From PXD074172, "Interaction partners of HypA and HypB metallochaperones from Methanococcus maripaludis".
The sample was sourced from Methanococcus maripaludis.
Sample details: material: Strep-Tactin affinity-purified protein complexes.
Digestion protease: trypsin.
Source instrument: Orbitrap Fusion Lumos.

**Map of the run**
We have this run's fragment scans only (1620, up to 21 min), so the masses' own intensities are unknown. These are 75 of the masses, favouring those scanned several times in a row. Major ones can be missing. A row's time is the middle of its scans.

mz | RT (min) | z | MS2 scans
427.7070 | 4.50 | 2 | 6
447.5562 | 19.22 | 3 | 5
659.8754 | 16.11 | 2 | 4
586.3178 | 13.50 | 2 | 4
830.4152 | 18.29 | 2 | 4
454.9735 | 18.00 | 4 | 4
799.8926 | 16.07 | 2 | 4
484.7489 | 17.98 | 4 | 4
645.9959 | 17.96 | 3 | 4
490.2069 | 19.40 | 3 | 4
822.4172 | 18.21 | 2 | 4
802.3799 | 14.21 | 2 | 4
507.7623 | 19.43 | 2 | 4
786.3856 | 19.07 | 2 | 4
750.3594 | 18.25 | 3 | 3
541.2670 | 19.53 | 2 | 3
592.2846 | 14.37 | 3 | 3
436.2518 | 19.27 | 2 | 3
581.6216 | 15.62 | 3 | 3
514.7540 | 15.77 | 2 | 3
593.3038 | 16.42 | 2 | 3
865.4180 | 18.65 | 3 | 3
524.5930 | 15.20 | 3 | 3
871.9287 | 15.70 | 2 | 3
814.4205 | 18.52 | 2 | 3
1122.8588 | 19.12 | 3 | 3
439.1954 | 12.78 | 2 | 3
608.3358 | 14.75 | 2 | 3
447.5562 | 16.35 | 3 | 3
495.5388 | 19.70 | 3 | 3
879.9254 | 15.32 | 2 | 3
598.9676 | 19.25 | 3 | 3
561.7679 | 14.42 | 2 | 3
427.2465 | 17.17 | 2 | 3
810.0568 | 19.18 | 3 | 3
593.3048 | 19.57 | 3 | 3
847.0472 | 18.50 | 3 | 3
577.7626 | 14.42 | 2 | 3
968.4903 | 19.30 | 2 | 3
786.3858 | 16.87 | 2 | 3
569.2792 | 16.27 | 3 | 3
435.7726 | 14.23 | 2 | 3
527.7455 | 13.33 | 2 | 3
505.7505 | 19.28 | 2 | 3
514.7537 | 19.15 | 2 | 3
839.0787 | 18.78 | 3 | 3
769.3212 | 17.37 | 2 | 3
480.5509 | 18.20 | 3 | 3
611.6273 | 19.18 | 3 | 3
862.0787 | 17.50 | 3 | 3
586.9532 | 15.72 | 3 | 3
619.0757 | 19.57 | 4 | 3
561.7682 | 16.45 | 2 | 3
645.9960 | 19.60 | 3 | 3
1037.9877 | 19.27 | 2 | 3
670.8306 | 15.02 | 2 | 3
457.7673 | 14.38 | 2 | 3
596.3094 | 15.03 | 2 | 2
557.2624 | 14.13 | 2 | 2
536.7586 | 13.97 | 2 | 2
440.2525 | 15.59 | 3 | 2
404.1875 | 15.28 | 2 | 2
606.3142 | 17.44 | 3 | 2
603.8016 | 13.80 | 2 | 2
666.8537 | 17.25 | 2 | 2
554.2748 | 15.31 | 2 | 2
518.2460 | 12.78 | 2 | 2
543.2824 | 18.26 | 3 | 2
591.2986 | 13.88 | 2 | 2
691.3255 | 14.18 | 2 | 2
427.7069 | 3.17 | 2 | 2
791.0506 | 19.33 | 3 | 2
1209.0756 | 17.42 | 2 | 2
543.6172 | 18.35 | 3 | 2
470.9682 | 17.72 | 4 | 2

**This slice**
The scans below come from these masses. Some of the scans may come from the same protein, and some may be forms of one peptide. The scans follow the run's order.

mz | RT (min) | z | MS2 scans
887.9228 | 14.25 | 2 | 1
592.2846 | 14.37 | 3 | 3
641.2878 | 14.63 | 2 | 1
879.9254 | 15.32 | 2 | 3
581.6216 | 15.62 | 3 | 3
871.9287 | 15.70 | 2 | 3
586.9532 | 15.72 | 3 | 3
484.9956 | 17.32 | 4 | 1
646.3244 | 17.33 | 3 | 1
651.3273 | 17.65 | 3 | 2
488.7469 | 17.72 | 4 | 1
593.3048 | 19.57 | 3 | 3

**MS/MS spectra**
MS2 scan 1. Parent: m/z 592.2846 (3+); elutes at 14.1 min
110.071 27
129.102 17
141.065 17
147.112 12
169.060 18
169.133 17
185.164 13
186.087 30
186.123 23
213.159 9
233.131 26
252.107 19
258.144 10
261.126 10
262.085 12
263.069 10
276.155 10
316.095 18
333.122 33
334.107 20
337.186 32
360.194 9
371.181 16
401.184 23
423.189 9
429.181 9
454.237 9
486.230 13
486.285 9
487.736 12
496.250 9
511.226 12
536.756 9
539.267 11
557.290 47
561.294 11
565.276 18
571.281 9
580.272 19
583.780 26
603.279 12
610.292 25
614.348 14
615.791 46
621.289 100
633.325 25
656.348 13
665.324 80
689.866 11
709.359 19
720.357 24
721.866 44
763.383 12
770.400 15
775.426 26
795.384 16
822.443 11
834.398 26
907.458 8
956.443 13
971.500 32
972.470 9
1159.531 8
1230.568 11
Putative IDs:
1. ANM(ox)IVASTHNVPTM(ox)EK (0.99)
Source protein: F420-non-reducing hydrogenase subunit alpha (vhuA, Q6LWL5)
Annotation:
110.071	H immonium
129.102	y1-H2O
147.112	y1
169.060	b2-NH3
185.164	IV-CO internal
186.087	b2
213.159	IV internal
233.131	M(ox)I-CO internal
252.107	HN internal
258.144	y2-H2O
261.126	M(ox)I internal
262.085	NM(ox) internal
276.155	y2
316.095	b3-NH3
333.122	b3
360.194	M(ox)IV internal
423.189	y3
429.181	b4-NH3
454.237	y8-CH4SO^2
486.230	y8^2
536.756	y9^2
557.290	y5-CH4SO
580.272	y10^2
603.279	y5-H2O
615.791	y11^2
621.289	y5
633.325	y12-CH4SO^2
665.324	y12^2
689.866	y13-CH4SO^2
720.357	y6
721.866	y13^2
763.383	y14-CH4SO^2
770.400	y7-CH4SO
795.384	y14^2
834.398	y7
907.458	y8-CH4SO
1159.531	y10
1230.568	y11

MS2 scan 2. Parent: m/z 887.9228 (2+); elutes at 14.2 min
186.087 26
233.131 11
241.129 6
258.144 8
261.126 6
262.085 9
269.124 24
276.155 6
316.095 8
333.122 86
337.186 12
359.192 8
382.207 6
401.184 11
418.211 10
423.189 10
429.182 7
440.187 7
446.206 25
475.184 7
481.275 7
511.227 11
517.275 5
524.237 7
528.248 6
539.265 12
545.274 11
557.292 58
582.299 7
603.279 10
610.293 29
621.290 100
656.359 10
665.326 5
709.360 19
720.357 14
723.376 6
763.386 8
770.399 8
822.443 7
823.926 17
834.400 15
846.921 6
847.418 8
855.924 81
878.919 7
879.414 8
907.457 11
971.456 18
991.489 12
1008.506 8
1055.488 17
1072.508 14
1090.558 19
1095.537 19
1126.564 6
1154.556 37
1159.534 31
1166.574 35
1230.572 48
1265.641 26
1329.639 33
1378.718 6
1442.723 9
Same neutral mass as scan 1, at another charge and at about the same time. Shared peaks include that scan's y2, y3, y5, y6, y7, y10, y11 and y12^2.
Putative IDs:
1. ANM(ox)IVASTHNVPTM(ox)EK (0.99)
Source protein: F420-non-reducing hydrogenase subunit alpha (vhuA, Q6LWL5)
Annotation:
186.087	b2
233.131	M(ox)I-CO internal
258.144	y2-H2O
261.126	M(ox)I internal
262.085	NM(ox) internal
269.124	b3-CH4SO
276.155	y2
316.095	b3-NH3
333.122	b3
359.192	y3-CH4SO
382.207	b4-CH4SO
418.211	a4
423.189	y3
429.182	b4-NH3
440.187	STHN internal
446.206	b4
475.184	PTM(ox)E internal
481.275	b5-CH4SO
517.275	a5
524.237	y4
528.248	b10^2
545.274	b5
557.292	y5-CH4SO
603.279	y5-H2O
621.290	y5
656.359	y6-CH4SO
665.326	y12^2
720.357	y6
770.399	y7-CH4SO
834.400	y7
855.924	precursor-CH4SO^2
878.919	precursor-H2O^2
879.414	precursor-NH3^2
907.457	y8-CH4SO
971.456	y8
991.489	b10-CH4SO
1008.506	y9-CH4SO
1055.488	b10
1072.508	y9
1090.558	b11-CH4SO
1095.537	y10-CH4SO
1126.564	a11
1154.556	b11
1159.534	y10
1166.574	y11-CH4SO
1230.572	y11
1265.641	y12-CH4SO
1329.639	y12
1442.723	y13

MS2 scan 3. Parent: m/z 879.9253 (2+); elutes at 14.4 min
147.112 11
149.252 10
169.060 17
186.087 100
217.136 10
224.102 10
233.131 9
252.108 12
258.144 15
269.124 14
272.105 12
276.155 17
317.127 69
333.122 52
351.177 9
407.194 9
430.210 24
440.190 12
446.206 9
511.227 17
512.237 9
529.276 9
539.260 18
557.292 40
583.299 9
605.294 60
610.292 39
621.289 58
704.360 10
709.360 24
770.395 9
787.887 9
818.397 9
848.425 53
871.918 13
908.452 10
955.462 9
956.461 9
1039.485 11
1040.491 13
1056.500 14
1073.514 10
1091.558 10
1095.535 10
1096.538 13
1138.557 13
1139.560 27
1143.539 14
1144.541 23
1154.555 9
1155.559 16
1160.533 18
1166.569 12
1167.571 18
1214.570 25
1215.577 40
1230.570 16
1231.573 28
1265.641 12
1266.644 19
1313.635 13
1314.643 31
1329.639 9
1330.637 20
Relative to scan 2, this peptide measures about 16.00 Da lighter. Recurring here: that scan's b2, b3, b4, b11 and y2. Moved by the same mass: that scan's y3 to 407.194, y5 to 605.294, y6 to 704.360, y7 to 818.397, y8 to 955.462.
Putative IDs:
1. ANM(ox)IVASTHNVPTMEK (0.99)
Source protein: F420-non-reducing hydrogenase subunit alpha (vhuA, Q6LWL5)
Annotation:
147.112	y1
169.060	b2-NH3
186.087	b2
258.144	y2-H2O
269.124	b3-CH4SO
276.155	y2
333.122	b3
351.177	HNV internal
407.194	y3
440.190	STHN internal
446.206	b4
605.294	y5
704.360	y6
818.397	y7
955.462	y8
956.461	y8 M+1
1039.485	y9-NH3
1040.491	y9-NH3 M+1
1056.500	y9
1143.539	y10
1154.555	b11
1214.570	y11
1313.635	y12

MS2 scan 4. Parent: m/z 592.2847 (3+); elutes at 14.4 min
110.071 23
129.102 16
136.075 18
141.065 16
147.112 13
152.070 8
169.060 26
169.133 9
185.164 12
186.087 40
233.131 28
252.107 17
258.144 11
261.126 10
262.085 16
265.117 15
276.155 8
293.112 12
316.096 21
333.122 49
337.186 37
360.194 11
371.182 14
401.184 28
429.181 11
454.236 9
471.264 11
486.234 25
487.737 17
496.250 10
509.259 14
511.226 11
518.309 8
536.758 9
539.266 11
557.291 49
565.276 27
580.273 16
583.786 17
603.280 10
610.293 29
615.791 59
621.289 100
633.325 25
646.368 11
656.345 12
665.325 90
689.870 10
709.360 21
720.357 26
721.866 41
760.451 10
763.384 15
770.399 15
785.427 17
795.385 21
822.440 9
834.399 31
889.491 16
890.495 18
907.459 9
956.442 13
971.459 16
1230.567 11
Same precursor as scan 1 and at about the same time. Recurring here: that scan's y8^2, y9^2, y10^2, y11, y11^2, y12^2, y13^2 and y14^2.
Putative IDs:
1. ANM(ox)IVASTHNVPTM(ox)EK (0.99)
Source protein: F420-non-reducing hydrogenase subunit alpha (vhuA, Q6LWL5)
Annotation:
110.071	H immonium
129.102	y1-H2O
147.112	y1
169.060	b2-NH3
186.087	b2
233.131	M(ox)I-CO internal
252.107	HN internal
258.144	y2-H2O
261.126	M(ox)I internal
262.085	NM(ox) internal
276.155	y2
316.096	b3-NH3
333.122	b3
360.194	M(ox)IV internal
429.181	b4-NH3
454.236	y8-CH4SO^2
486.234	y8^2
536.758	y9^2
557.291	y5-CH4SO
580.273	y10^2
603.280	y5-H2O
615.791	y11^2
621.289	y5
633.325	y12-CH4SO^2
665.325	y12^2
689.870	y13-CH4SO^2
720.357	y6
721.866	y13^2
763.384	y14-CH4SO^2
770.399	y7-CH4SO
795.385	y14^2
834.399	y7
907.459	y8-CH4SO
971.459	y8
1230.567	y11

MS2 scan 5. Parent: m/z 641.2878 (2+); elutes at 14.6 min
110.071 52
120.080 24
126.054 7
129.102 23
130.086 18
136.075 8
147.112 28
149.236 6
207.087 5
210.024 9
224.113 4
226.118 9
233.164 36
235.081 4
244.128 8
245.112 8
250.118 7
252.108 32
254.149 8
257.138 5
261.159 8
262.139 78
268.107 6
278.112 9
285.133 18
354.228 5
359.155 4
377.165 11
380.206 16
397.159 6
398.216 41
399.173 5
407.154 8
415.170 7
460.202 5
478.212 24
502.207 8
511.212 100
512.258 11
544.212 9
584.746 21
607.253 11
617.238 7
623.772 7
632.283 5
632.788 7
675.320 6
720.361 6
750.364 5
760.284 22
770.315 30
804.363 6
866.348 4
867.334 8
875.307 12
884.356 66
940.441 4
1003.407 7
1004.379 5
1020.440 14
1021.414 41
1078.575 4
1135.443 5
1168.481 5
Putative IDs:
1. LFHNYETDDK (0.99)
Source protein: F420-non-reducing hydrogenase subunit alpha (vhuA, Q6LWL5)
Annotation:
110.071	H immonium
120.080	F immonium
129.102	y1-H2O
130.086	y1-NH3
136.075	Y immonium
147.112	y1
224.113	HN-CO internal
233.164	a2
244.128	y2-H2O
245.112	y2-NH3
250.118	NY-CO internal
252.108	HN internal
257.138	FH-CO internal
261.159	b2
262.139	y2
278.112	NY internal
285.133	FH internal
359.155	y3-H2O
377.165	y3
380.206	b3-H2O
398.216	b3
399.173	FHN internal
407.154	NYE internal
415.170	HNY internal
460.202	y4-H2O
478.212	y4
502.207	b8-NH3^2
511.212	y8^2
512.258	b4
544.212	HNYE internal
584.746	y9^2
607.253	y5
632.283	precursor-H2O^2
632.788	precursor-H2O^2 M+1
675.320	b5
770.315	y6
804.363	b6
866.348	y7-H2O
867.334	y7-NH3
884.356	y7
1003.407	b8-NH3
1020.440	b8
1021.414	y8
1168.481	y9

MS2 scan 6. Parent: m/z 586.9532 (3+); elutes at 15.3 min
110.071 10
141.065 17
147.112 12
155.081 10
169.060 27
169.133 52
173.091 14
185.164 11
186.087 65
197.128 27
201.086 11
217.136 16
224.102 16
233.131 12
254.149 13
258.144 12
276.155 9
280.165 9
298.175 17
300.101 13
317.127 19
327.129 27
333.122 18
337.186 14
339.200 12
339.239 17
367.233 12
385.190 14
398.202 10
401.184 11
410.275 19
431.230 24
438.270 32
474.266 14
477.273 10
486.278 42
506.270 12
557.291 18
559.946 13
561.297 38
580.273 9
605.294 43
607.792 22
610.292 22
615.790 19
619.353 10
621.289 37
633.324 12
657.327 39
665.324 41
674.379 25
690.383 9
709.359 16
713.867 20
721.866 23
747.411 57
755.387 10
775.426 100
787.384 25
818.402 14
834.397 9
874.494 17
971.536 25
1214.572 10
Same neutral mass as scan 3, at another charge. A modification may sit on another residue here, which would move the fragments between the two sites. Recurring here: that scan's b2, y1 and y2.
Putative IDs:
1. ANMIVASTHNVPTM(ox)EK (0.95)
Source protein: F420-non-reducing hydrogenase subunit alpha (vhuA, Q6LWL5)
Annotation:
110.071	H immonium
147.112	y1
169.060	b2-NH3
186.087	b2
258.144	y2-H2O
276.155	y2
280.165	VPT-H2O internal
298.175	VPT internal
300.101	b3-NH3
317.127	b3
557.291	y5-CH4SO
580.273	y10^2
615.790	y11^2
621.289	y5
633.324	y12-CH4SO^2
665.324	y12^2
721.866	y13^2
755.387	y14-CH4SO^2
787.384	y14^2
834.397	y7

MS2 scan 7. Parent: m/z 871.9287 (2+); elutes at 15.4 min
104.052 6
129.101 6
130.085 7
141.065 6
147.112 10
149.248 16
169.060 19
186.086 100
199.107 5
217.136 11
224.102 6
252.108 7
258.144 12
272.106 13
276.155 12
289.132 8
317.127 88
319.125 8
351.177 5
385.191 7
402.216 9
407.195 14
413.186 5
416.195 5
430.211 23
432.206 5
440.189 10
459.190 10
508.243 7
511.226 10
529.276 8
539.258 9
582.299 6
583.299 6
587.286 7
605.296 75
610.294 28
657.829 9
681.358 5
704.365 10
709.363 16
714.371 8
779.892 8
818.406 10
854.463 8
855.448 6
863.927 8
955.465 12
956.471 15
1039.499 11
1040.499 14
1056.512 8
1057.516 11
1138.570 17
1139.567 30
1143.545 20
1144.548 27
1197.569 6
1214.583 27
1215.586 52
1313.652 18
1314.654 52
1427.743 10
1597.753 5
Against scan 3, this peptide measures about 15.99 Da lighter. The peaks in common include that scan's y5, y6, y7, y8, y9, y10, y11 and y12. Shifted by that mass: scan 3's b3 to 317.127, b4 to 430.211, b11 to 1138.570.
Putative IDs:
1. ANMIVASTHNVPTMEK (0.99)
Source protein: F420-non-reducing hydrogenase subunit alpha (vhuA, Q6LWL5)
Annotation:
104.052	M immonium
129.101	y1-H2O
130.085	y1-NH3
147.112	y1
169.060	b2-NH3
186.086	b2
199.107	PT internal
252.108	HN internal
258.144	y2-H2O
276.155	y2
289.132	a3
317.127	b3
351.177	HNV internal
402.216	a4
407.195	y3
413.186	b4-NH3
430.211	b4
440.189	STHN internal
459.190	PTME internal
508.243	y4
529.276	b5
587.286	y5-H2O
605.296	y5
704.365	y6
818.406	y7
955.465	y8
1039.499	b10
1056.512	y9
1057.516	y9 M+1
1138.570	b11
1143.545	y10
1144.548	y10 M+1
1214.583	y11
1313.652	y12

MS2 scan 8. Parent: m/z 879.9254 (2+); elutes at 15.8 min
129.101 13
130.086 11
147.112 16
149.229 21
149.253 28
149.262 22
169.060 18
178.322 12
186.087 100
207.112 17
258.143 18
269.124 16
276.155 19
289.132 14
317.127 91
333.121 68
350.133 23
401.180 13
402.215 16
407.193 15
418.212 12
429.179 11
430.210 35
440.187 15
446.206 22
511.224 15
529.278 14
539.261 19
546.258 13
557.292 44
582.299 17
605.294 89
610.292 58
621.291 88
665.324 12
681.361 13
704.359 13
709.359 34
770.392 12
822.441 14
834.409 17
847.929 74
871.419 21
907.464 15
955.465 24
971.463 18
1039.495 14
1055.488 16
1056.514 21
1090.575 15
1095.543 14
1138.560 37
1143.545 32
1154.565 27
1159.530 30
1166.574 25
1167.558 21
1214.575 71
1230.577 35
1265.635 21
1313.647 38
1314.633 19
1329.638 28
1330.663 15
Same precursor as scan 3. Shared peaks include scan 3's y3, y5, y6, y8, y9, y10, y11 and y12.
Putative IDs:
1. ANM(ox)IVASTHNVPTMEK (0.95)
Source protein: F420-non-reducing hydrogenase subunit alpha (vhuA, Q6LWL5)
Annotation:
129.101	y1-H2O
130.086	y1-NH3
147.112	y1
169.060	b2-NH3
186.087	b2
258.143	y2-H2O
269.124	b3-CH4SO
276.155	y2
333.121	b3
407.193	y3
418.212	a4
429.179	b4-NH3
440.187	STHN internal
446.206	b4
605.294	y5
704.359	y6
847.929	precursor-CH4SO^2
871.419	precursor-NH3^2
955.465	y8
1039.495	y9-NH3
1055.488	b10
1056.514	y9
1143.545	y10
1154.565	b11
1214.575	y11
1313.647	y12

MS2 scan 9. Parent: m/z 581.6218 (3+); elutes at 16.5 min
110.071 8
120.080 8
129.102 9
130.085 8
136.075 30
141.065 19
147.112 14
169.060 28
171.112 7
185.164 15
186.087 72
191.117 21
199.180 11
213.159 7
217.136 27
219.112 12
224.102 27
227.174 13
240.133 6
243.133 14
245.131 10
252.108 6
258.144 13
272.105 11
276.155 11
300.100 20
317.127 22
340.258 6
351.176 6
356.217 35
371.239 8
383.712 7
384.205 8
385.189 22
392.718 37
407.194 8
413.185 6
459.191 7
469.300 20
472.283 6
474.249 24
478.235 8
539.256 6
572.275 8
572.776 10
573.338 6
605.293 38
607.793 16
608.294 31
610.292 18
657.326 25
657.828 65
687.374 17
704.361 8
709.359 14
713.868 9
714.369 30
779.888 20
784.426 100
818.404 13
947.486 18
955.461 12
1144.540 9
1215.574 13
The same neutral mass as scan 7, in a different charge state. Shared peaks include that scan's b3, y1, y2, y3, y5, y6, y7 and y8.
Putative IDs:
1. ANMIVASTHNVPTMEK (0.99)
Source protein: F420-non-reducing hydrogenase subunit alpha (vhuA, Q6LWL5)
Annotation:
110.071	H immonium
129.102	y1-H2O
130.085	y1-NH3
147.112	y1
169.060	b2-NH3
186.087	b2
258.144	y2-H2O
276.155	y2
300.100	b3-NH3
317.127	b3
351.176	HNV internal
407.194	y3
413.185	b4-NH3
459.191	PTME internal
478.235	y8^2
572.275	y10^2
572.776	y10^2 M+1
605.293	y5
607.793	y11^2
657.326	y12^2
704.361	y6
713.868	y13^2
818.404	y7
955.461	y8

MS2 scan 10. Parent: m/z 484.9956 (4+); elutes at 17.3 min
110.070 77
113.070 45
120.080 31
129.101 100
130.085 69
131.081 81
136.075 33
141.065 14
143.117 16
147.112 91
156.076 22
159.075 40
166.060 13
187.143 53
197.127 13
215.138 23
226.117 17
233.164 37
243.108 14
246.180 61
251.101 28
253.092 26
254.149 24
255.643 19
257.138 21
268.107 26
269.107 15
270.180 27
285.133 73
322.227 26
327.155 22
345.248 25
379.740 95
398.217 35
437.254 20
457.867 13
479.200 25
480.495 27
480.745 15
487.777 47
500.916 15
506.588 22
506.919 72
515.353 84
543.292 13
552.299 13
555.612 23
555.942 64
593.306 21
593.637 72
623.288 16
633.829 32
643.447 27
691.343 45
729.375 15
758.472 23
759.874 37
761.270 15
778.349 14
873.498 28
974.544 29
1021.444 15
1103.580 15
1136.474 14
Putative IDs:
1. GTLFHN(deam)YETDDKGIVVK (0.98)
Source protein: F420-non-reducing hydrogenase subunit alpha (vhuA, Q6LWL5)
Annotation:
110.070	H immonium
120.080	F immonium
129.101	y1-H2O
130.085	y1-NH3
131.081	a2
136.075	Y immonium
141.065	b2-H2O
147.112	y1
159.075	b2
187.143	TL-CO internal
197.127	TL-H2O internal
215.138	TL internal
246.180	y2
253.092	HN(deam) internal
254.149	b3-H2O
257.138	FH-CO internal
270.180	GIV internal
285.133	FH internal
322.227	y6^2
327.155	b6-H2O^2
345.248	y3
379.740	y7^2
398.217	LFH internal
437.254	y8^2
480.495	precursor-H2O^4
480.745	precursor-H2O^4 M+1
487.777	y9^2
506.919	y13^3
515.353	y5
543.292	y10-H2O^2
552.299	y10^2
555.942	y14^3
593.637	y15^3
633.829	y11^2
643.447	y6
691.343	y12^2
758.472	y7
759.874	y13^2
873.498	y8
974.544	y9
1103.580	y10

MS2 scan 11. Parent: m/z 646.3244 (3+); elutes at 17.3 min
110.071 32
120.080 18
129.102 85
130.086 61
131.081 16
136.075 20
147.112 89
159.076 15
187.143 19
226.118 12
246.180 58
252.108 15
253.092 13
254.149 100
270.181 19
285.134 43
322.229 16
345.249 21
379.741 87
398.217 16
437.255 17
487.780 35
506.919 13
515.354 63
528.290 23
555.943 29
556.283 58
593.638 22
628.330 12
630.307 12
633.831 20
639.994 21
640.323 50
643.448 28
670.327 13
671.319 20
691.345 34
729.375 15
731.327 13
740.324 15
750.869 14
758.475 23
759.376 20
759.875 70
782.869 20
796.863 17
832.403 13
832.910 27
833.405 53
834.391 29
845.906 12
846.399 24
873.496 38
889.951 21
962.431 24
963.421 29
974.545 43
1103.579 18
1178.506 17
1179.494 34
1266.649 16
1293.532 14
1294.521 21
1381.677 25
The same neutral mass as scan 10, at another charge and at about the same time. Shared peaks include scan 10's y9, y9^2, y10, y11^2, y12^2, y13^2, y14^3 and y15^3.
Putative IDs:
1. GTLFHN(deam)YETDDKGIVVK (0.99)
Source protein: F420-non-reducing hydrogenase subunit alpha (vhuA, Q6LWL5)
Annotation:
110.071	H immonium
120.080	F immonium
129.102	y1-H2O
130.086	y1-NH3
131.081	a2
136.075	Y immonium
147.112	y1
159.076	b2
246.180	y2
253.092	HN(deam) internal
254.149	b3-H2O
270.181	GIV internal
285.134	FH internal
322.229	y6^2
345.249	y3
379.741	y7^2
398.217	LFH internal
437.255	y8^2
487.780	y9^2
515.354	y5
528.290	a5
555.943	y14^3
556.283	b5
593.638	y15^3
633.831	y11^2
640.323	precursor-H2O^3
643.448	y6
671.319	b6
691.345	y12^2
731.327	b13-H2O^2
740.324	b13^2
750.869	y13-H2O^2
758.475	y7
759.875	y13^2
796.863	b14^2
833.405	y14^2
846.399	b15^2
873.496	y8
889.951	y15^2
963.421	b8
974.545	y9
1103.579	y10
1179.494	b10
1266.649	y11
1294.521	b11
1381.677	y12

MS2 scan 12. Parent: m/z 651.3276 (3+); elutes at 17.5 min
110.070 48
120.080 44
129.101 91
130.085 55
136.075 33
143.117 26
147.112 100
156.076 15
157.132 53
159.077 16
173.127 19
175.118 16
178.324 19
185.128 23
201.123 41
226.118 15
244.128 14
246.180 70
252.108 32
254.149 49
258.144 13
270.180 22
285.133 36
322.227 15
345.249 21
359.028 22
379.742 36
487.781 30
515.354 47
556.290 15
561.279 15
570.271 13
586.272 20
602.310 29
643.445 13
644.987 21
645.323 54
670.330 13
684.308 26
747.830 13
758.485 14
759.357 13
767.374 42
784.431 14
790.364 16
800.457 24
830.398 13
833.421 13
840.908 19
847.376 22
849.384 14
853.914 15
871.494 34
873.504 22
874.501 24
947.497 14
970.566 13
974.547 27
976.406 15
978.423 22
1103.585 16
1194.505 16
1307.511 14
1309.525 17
Putative IDs: unassigned

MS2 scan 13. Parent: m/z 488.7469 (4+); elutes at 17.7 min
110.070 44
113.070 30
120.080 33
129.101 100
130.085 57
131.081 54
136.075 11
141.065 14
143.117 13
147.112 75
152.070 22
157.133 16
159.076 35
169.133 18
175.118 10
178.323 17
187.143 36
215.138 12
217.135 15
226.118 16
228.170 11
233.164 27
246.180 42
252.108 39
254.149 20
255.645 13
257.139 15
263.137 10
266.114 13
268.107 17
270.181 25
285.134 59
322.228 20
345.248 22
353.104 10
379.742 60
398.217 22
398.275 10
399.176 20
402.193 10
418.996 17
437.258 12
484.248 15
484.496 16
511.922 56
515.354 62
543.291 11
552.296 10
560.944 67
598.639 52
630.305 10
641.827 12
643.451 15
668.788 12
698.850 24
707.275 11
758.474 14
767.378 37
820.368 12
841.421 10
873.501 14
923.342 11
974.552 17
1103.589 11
Putative IDs: no confident match

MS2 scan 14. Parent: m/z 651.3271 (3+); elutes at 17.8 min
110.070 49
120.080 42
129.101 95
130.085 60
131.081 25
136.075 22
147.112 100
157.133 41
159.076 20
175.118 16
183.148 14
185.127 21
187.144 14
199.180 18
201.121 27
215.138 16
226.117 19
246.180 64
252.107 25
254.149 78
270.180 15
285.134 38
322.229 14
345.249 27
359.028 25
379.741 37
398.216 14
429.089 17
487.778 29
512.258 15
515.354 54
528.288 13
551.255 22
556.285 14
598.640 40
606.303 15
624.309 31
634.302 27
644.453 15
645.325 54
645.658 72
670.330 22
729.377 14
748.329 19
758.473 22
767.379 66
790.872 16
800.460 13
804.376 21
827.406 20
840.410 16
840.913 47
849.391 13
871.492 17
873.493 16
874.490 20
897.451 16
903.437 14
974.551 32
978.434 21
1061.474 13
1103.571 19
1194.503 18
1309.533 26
Putative IDs: unidentified

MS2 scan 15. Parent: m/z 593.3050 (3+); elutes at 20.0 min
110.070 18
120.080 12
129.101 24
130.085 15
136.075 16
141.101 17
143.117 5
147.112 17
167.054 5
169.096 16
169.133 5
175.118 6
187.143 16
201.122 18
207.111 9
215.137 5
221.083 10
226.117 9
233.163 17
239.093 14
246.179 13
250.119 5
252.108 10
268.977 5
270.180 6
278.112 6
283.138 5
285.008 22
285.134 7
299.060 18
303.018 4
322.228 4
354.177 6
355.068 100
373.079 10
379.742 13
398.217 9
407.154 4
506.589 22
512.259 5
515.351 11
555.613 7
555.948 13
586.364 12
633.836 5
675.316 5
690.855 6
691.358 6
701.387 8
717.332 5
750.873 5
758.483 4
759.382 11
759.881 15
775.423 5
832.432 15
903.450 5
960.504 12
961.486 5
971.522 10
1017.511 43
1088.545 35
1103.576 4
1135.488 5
Relative to scan 5, this peptide measures about 496.33 Da heavier. Shared peaks include that scan's b3, b4, b5 and y1. Moved by the same mass, divided by the ion's charge: scan 5's y2 to 758.483 (y7 here), y5 to 1103.576 (y10 here), y8^2 to 759.382 (y13^2 here).
Putative IDs:
1. LFHNYETDDKGIVVK (0.99)
Source protein: F420-non-reducing hydrogenase subunit alpha (vhuA, Q6LWL5)
Annotation:
110.070	H immonium
120.080	F immonium
129.101	y1-H2O
130.085	y1-NH3
136.075	Y immonium
147.112	y1
233.163	a2
246.179	y2
270.180	GIV internal
322.228	y6^2
379.742	y7^2
398.217	b3
407.154	NYE internal
506.589	y13^3
512.259	b4
515.351	y5
555.613	y14^3
555.948	y14^3 M+1
633.836	y11^2
675.316	b5
690.855	y12^2
691.358	y12^2 M+1
717.332	b12^2
750.873	y13-NH3^2
758.483	y7
759.382	y13^2
759.881	y13^2 M+1
1103.576	y10
1135.488	b9

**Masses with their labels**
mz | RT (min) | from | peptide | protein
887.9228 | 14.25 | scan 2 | ANM(ox)IVASTHNVPTM(ox)EK | vhuA
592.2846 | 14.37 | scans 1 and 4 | ANM(ox)IVASTHNVPTM(ox)EK | vhuA
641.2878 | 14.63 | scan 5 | LFHNYETDDK | vhuA
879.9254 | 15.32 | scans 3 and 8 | ANM(ox)IVASTHNVPTMEK | vhuA
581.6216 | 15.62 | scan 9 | ANMIVASTHNVPTMEK | vhuA
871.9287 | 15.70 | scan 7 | ANMIVASTHNVPTMEK | vhuA
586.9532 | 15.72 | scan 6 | ANMIVASTHNVPTM(ox)EK | vhuA
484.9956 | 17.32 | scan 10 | GTLFHN(deam)YETDDKGIVVK | vhuA
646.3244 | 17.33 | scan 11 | GTLFHN(deam)YETDDKGIVVK | vhuA
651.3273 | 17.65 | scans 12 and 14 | not assigned | -
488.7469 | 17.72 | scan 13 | not assigned | -
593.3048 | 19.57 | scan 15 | LFHNYETDDKGIVVK | vhuA

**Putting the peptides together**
- Scans 1, 2, 3, 4, 5, 6, 7, 8, 9, 10, 11 and 15: 4 peptides of F420-non-reducing hydrogenase subunit alpha (vhuA, Q6LWL5). These scans cover residues 375-407 of its 418 residues.